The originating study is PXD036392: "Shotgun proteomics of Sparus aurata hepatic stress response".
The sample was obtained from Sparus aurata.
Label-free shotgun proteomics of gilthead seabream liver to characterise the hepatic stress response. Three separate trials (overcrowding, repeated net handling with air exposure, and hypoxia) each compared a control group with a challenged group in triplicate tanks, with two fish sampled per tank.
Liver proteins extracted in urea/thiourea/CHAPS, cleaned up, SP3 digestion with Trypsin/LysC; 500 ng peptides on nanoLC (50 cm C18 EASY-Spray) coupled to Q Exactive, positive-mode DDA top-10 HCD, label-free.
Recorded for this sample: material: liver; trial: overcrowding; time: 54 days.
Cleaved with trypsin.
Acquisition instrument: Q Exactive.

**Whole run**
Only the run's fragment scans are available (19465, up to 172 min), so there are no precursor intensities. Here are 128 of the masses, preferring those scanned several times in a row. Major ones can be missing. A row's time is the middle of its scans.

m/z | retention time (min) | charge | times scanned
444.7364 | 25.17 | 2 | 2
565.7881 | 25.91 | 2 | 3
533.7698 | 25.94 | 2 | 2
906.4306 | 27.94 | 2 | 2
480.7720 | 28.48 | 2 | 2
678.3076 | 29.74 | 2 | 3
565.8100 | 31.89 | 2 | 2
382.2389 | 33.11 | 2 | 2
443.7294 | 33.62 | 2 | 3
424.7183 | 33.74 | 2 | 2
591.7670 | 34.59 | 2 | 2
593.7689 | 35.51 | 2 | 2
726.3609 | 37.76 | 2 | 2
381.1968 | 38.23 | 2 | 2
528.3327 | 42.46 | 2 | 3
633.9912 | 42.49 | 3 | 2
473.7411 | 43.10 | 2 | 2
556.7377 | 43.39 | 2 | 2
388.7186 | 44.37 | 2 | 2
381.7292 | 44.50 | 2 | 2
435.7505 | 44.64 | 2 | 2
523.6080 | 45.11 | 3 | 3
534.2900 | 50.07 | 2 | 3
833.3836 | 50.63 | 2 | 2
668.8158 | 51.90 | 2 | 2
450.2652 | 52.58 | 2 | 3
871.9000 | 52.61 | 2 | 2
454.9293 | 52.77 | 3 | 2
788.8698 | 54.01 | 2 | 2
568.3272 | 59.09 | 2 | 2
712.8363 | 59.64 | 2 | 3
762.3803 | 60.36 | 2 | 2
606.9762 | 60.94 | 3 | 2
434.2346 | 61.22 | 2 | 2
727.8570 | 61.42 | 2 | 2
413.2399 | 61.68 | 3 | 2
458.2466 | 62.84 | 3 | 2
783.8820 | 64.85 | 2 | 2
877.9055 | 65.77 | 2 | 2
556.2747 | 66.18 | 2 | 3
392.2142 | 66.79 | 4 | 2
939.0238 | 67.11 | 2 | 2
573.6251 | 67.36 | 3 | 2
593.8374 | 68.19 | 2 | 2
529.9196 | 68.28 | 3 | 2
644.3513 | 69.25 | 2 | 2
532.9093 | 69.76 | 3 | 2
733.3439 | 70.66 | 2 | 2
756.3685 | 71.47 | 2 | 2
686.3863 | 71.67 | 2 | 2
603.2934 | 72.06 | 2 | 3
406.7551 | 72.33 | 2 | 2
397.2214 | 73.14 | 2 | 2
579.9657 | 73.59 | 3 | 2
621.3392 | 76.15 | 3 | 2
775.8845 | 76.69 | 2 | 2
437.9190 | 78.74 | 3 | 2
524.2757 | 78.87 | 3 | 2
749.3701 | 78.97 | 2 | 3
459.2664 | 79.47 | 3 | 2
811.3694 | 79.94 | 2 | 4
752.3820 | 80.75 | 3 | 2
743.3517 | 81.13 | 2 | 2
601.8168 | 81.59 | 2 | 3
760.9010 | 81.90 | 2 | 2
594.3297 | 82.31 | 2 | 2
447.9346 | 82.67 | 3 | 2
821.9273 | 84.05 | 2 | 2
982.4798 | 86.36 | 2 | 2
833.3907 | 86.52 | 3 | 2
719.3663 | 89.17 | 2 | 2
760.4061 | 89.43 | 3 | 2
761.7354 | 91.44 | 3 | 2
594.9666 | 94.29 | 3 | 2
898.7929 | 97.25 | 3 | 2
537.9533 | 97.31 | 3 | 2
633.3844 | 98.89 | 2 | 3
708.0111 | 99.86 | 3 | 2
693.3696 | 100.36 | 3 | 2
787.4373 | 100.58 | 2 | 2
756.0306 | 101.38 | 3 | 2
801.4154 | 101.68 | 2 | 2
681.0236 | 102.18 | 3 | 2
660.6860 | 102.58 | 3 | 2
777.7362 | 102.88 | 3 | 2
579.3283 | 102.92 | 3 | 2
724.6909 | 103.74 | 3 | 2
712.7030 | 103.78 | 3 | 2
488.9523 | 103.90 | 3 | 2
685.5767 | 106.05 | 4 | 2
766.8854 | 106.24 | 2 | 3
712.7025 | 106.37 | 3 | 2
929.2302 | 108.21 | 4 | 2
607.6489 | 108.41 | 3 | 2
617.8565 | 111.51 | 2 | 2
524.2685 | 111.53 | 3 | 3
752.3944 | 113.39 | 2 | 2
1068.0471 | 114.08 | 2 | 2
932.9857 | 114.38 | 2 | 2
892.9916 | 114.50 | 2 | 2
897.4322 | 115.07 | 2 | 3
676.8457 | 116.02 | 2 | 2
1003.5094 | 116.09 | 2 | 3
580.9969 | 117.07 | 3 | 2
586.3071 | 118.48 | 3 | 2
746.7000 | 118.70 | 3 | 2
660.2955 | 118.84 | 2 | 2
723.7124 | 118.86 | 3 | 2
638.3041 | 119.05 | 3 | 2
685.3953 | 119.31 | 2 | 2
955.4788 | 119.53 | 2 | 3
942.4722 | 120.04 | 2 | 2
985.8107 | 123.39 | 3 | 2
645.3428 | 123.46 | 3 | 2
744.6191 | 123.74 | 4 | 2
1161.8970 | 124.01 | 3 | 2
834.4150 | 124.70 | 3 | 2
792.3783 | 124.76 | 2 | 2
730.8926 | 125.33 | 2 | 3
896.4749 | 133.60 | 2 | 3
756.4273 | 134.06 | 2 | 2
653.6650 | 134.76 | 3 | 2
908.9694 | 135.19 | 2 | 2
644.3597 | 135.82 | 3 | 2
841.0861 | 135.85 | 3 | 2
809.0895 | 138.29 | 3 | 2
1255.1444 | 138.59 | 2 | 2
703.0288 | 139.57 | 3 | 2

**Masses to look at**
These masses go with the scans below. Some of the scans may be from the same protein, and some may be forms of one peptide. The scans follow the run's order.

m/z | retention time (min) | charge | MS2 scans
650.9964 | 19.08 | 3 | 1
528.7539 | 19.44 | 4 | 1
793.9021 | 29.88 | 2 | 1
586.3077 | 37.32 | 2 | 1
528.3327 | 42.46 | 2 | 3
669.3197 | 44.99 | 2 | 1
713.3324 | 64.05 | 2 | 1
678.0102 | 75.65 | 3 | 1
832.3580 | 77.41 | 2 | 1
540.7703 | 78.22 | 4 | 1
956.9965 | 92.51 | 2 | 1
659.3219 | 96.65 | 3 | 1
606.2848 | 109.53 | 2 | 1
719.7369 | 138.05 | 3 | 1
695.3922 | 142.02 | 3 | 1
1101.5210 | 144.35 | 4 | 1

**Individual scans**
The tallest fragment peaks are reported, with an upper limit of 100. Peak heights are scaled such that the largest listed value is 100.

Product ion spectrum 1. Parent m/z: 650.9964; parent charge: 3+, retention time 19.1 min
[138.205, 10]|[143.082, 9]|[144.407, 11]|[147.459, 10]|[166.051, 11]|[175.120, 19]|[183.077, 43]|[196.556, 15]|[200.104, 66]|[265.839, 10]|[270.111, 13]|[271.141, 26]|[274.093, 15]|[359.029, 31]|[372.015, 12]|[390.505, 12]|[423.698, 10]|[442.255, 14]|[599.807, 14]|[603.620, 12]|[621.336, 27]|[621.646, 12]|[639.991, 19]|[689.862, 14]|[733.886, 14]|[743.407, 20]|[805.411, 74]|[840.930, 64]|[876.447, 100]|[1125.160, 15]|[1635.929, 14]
Ranking: {"AQAAGSSHASPSRPSPSTVR": "90%"}
Ion assignments:
143.082 internal-AA
175.120 y1
183.077 b2-NH3
200.104 b2
271.141 b3
621.336 y12^2
689.862 y13^2
743.407 y7
805.411 y16^2
840.930 y17^2
876.447 y18^2

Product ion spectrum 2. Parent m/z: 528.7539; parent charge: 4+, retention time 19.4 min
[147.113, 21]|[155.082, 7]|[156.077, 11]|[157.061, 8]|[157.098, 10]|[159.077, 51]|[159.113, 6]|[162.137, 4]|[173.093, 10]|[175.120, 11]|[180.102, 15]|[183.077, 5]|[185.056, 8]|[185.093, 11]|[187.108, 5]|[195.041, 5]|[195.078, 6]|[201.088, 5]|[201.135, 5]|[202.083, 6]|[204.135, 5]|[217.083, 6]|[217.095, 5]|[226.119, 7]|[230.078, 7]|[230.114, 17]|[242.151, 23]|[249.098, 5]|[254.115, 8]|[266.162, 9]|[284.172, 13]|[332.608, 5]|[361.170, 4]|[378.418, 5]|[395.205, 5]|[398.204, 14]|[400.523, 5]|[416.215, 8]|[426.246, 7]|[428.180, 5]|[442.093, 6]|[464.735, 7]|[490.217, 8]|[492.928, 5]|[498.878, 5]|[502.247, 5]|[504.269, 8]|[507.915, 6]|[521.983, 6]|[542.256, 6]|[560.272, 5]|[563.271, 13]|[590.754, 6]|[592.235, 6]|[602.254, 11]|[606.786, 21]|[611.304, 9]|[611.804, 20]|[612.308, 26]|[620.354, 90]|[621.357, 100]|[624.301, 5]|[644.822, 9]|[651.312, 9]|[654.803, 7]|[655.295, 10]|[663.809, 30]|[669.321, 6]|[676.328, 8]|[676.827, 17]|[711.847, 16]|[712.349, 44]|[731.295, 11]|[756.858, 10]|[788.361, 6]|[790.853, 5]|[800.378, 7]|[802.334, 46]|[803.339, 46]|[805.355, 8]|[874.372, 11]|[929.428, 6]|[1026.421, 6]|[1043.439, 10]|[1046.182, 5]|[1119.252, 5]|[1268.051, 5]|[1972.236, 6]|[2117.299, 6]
Ranking: {"LQSSPSSVNSPSRQDEEHK": "99%"}
Ion assignments:
147.113 y1
242.151 b2
266.162 y2-H2O
284.172 y2
395.205 y3-H2O
398.204 b4-H2O
416.215 b4
542.256 y4
563.271 y9^2
606.786 y10^2
654.803 y11-H2O^2
655.295 y11-NH3^2
663.809 y11^2
669.321 b7-H2O
756.858 y13^2
800.378 y14^2

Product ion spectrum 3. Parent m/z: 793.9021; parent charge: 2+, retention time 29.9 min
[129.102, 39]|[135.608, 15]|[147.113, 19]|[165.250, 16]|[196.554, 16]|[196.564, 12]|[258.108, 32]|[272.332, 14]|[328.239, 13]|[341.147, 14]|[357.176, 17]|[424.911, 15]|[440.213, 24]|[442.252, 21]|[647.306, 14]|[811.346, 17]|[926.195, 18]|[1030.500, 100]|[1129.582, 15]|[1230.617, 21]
Ranking: {"AEGVTVPEAAKEEEK": "90%"}
Ion assignments:
129.102 y1-H2O
147.113 y1
258.108 b3
357.176 b4
440.213 b5-H2O
1030.500 y9
1230.617 y11

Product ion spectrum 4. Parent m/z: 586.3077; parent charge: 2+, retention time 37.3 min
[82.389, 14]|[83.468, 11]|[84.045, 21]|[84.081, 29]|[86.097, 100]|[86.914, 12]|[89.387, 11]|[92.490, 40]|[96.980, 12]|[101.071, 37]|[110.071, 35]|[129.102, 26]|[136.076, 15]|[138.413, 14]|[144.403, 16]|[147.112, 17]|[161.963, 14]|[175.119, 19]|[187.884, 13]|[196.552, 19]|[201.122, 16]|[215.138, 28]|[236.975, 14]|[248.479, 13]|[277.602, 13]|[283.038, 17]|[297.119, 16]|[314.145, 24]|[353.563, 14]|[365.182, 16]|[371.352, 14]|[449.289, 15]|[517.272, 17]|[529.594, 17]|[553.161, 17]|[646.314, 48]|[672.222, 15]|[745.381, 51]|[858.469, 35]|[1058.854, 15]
Ranking: {"ANQLVEEAAAR": "99%"}
Ion assignments:
84.045 E-H2O immonium
86.097 L/I immonium
101.071 Q immonium
175.119 y1
297.119 b3-NH3
314.145 b3
517.272 y5
646.314 y6
745.381 y7
858.469 y8

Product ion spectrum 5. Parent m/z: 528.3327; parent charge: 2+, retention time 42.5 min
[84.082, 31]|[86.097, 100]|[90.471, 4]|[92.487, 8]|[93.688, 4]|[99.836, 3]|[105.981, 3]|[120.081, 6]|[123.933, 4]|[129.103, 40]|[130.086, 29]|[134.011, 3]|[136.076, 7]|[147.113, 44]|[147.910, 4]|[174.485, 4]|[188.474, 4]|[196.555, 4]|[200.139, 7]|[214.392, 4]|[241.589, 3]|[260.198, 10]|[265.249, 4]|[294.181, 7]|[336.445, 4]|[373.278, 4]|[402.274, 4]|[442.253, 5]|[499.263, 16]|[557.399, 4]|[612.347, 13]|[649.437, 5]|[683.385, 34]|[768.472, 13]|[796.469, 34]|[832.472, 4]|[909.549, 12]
Ranking: {"IRNDIALIK": "99%"}
Ion assignments:
84.082 K-NH3 immonium
86.097 L/I immonium
129.103 y1-H2O
130.086 y1-NH3
147.113 y1
260.198 y2
373.278 y3
499.263 b4
557.399 y5
612.347 b5
683.385 b6
768.472 y7-H2O
796.469 b7
909.549 b8

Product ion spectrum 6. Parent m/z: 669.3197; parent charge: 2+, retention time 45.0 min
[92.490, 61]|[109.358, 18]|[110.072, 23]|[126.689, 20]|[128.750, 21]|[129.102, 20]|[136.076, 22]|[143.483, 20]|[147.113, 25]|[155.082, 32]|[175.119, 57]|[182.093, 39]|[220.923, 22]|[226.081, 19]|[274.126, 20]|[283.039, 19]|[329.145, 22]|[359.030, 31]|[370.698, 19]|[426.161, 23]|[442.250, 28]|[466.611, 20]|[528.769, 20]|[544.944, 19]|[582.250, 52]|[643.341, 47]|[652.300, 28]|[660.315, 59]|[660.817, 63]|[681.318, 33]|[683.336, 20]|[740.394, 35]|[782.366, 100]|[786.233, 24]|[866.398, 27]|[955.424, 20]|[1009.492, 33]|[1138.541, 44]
Ranking: {"QAENLTVEYDR": "99%"}
Ion assignments:
136.076 Y immonium
175.119 y1
182.093 b2-H2O
329.145 b3
426.161 b4-NH3
582.250 y4
660.315 precursor-H2O^2
660.817 precursor-H2O^2 isotope
681.318 y5
782.366 y6
1009.492 y8
1138.541 y9

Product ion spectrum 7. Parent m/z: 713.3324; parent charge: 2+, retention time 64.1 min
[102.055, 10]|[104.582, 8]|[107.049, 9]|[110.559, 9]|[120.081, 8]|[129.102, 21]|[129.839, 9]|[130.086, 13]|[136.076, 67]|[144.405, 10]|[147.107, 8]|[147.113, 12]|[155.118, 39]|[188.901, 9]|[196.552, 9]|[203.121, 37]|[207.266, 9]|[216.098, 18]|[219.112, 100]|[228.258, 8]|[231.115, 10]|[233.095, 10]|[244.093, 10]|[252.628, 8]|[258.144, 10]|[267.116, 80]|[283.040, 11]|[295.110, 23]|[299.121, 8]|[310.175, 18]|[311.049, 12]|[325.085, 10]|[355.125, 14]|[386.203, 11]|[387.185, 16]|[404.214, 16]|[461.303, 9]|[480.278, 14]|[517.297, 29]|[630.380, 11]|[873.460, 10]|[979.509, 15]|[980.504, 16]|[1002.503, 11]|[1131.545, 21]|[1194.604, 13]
Ranking: {"YMEENELLQEK": "99%"}
Ion assignments:
102.055 E immonium
129.102 y1-H2O
130.086 y1-NH3
136.076 Y immonium
147.113 y1
258.144 y2-H2O
267.116 a2
295.110 b2
386.203 y3-H2O
387.185 y3-NH3
404.214 y3
517.297 y4
630.380 y5
873.460 y7
1002.503 y8
1131.545 y9

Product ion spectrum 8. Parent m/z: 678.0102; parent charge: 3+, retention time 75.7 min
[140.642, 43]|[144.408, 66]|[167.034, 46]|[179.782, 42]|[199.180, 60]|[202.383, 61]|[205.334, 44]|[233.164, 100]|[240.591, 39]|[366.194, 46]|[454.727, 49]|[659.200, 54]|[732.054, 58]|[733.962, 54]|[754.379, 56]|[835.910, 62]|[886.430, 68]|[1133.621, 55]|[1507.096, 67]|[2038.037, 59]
Ranking: {"LFTYTYSTAPRPSIDGSR": "60%"}
Ion assignments:
233.164 a2
366.194 y7^2
754.379 y14^2
835.910 y15^2
886.430 y16^2

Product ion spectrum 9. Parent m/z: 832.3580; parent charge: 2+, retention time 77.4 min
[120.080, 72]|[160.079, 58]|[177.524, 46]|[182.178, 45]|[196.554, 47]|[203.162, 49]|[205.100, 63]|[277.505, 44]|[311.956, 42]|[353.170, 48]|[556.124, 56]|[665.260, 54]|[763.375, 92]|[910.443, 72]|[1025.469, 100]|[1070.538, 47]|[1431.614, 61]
Ranking: {"MTGSDFDFAEMERK": "90%"}
Ion assignments:
120.080 F immonium
205.100 a2
763.375 y6
910.443 y7
1025.469 y8
1431.614 y12

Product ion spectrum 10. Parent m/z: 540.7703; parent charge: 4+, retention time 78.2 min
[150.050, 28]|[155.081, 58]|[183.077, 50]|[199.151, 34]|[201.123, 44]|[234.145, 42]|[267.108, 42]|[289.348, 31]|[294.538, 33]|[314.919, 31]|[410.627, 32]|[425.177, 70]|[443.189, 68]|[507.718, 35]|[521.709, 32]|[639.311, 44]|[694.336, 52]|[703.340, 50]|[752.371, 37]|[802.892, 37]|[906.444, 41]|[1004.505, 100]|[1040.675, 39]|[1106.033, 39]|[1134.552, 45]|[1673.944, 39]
Ranking: {"QAENLTVEYDRLLDEHSK": "60%"}
Ion assignments:
183.077 b2-NH3
234.145 y2
425.177 b4-H2O
443.189 b4
639.311 b6-H2O
694.336 y11-NH3^2
752.371 y12^2
802.892 y13^2

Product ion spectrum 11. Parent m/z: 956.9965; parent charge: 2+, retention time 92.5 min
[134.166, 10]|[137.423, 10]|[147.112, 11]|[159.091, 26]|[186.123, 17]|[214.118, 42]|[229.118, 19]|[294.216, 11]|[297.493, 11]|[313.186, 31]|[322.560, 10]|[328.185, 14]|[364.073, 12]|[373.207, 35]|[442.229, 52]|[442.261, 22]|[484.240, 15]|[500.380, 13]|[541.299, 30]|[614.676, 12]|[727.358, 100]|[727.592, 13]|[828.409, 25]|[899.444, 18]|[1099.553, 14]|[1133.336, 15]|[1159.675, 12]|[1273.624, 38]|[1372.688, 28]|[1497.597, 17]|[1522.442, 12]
Ranking: {"NVVEVVSSSLATPEQPEK": "99%"}
Ion assignments:
147.112 y1
186.123 a2
214.118 b2
229.118 internal-VE
313.186 b3
328.185 internal-VVE
373.207 y3
442.229 b4
484.240 y4-NH3
541.299 b5
727.358 y6
828.409 y7
899.444 y8
1099.553 y10
1273.624 y12
1372.688 y13

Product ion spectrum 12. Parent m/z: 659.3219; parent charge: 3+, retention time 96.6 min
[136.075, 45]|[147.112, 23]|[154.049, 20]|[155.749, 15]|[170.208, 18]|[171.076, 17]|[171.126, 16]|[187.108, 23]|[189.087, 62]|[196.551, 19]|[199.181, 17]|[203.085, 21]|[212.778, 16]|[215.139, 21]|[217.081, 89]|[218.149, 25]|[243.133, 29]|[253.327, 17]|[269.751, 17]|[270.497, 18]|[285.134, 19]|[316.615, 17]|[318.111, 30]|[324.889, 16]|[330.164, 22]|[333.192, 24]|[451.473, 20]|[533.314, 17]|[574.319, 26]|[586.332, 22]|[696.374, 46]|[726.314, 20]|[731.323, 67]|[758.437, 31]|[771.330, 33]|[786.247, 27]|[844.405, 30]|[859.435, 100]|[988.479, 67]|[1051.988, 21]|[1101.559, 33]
Ranking: unknown

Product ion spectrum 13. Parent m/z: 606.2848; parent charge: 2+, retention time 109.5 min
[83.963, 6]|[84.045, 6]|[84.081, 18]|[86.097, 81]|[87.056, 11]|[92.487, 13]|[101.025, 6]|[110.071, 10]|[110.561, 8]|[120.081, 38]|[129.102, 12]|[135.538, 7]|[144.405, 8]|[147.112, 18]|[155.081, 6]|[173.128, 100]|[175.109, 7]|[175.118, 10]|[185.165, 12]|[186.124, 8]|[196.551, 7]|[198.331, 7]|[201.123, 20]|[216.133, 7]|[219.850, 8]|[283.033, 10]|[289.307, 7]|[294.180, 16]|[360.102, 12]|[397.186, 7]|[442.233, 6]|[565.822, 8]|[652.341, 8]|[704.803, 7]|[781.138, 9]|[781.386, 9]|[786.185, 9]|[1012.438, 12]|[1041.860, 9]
Ranking: {"SLDDELNMFK": "99%"}
Ion assignments:
84.045 E-H2O immonium
84.081 K-NH3 immonium
86.097 L/I immonium
87.056 N immonium
120.081 F immonium
129.102 y1-H2O
147.112 y1
173.128 a2
201.123 b2
294.180 y2
360.102 internal-DDE
652.341 y5
781.386 y6

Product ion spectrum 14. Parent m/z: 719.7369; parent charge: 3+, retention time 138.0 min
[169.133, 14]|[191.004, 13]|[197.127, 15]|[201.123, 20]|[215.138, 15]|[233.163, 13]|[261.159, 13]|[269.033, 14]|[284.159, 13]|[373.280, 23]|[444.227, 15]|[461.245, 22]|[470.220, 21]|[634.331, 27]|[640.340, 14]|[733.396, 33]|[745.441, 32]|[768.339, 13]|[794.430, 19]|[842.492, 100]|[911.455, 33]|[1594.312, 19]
Ranking: {"SPFLEIHSPPPIPSGLDLLK": "60%"}
Ion assignments:
373.280 y3
745.441 y7
842.492 y8
911.455 b8

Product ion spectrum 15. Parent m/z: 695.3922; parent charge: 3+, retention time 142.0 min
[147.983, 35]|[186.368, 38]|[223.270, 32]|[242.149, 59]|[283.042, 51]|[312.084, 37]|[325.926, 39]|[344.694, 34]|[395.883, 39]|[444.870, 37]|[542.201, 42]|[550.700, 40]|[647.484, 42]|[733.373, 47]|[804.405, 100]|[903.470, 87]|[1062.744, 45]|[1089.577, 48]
Ranking: {"GIAVALAQTGLSVVAVETQEK": "90%"}
Ion assignments:
242.149 b3
733.373 y6
804.405 y7
903.470 y8
1089.577 y10

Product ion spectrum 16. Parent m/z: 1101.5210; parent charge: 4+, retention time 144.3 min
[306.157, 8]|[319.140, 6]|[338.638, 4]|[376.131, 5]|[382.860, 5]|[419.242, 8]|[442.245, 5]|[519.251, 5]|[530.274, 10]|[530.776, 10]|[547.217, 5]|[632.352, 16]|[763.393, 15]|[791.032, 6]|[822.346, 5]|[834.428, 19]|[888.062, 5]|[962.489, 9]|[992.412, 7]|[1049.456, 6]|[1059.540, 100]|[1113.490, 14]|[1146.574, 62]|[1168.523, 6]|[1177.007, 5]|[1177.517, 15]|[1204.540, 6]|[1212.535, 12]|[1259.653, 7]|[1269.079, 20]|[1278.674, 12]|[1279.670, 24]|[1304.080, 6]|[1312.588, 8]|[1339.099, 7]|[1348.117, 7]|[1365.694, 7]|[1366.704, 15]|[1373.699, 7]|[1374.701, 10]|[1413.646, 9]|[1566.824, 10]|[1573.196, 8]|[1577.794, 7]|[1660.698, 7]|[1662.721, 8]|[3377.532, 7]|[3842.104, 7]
Ranking: {"STFSSYDRDQSGTVEGHELQQAISAMGFNLSPQAMNVIMR": "90%"}
Ion assignments:
306.157 y2
319.140 internal-GFN
419.242 y3
530.274 y9^2
530.776 y9^2 isotope
632.352 y5
763.393 y6
822.346 b15-NH3^2
834.428 y7
962.489 y8
992.412 b18^2
1059.540 y9
1146.574 y10
1177.007 b21^2
1212.535 b22^2
1259.653 y11
1269.079 b23^2
1304.080 b24-NH3^2
1312.588 b24^2
1339.099 b25-H2O^2
1348.117 b25^2
1373.699 y12
1374.701 y12 isotope
1413.646 b26^2
1577.794 y14
1660.698 b15

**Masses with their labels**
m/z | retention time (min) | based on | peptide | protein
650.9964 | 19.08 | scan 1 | AQAAGSSHASPSRPSPSTVR | dtnba
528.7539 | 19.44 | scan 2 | LQSSPSSVNSPSRQDEEHK | dtnba
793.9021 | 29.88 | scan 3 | AEGVTVPEAAKEEEK | s100u
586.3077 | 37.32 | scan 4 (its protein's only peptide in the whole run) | ANQLVEEAAAR | FLVCR2 (rests on one peptide)
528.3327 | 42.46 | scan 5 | IRNDIALIK | pancreatic elastase II (A0A671X997)
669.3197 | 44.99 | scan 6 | QAENLTVEYDR | BCAP31
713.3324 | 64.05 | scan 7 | YMEENELLQEK | BCAP31
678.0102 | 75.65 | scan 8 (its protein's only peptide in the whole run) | LFTYTYSTAPRPSIDGSR (uncertain) | PDK1, if the peptide is right (rests on one peptide)
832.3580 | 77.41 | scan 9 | MTGSDFDFAEMERK | GDI2
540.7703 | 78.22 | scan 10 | QAENLTVEYDRLLDEHSK (uncertain) | BCAP31, if the peptide is right
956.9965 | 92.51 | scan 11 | NVVEVVSSSLATPEQPEK | USP10
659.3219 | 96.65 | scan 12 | unassigned | -
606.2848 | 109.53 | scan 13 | SLDDELNMFK | NKRF
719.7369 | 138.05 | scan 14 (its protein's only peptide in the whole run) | SPFLEIHSPPPIPSGLDLLK (uncertain) | SULT1C4, if the peptide is right (rests on one peptide)
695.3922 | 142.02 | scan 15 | GIAVALAQTGLSVVAVETQEK | EHHADH
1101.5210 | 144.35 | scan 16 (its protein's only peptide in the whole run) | STFSSYDRDQSGTVEGHELQQAISAMGFNLSPQAMNVIMR | sri (rests on one peptide)

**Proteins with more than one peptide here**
- Scans 1 and 2: 2 peptides of Dystrobrevin (dtnba, A0A671VB28). These scans cover residues 369-387 and 482-501 of its 574 residues.
- Scans 6 and 7: 2 peptides of Endoplasmic reticulum transmembrane protein (BCAP31, A0A671THR7). These scans cover residues 149-159 and 215-225 of its 252 residues. Scan 10 may belong here too.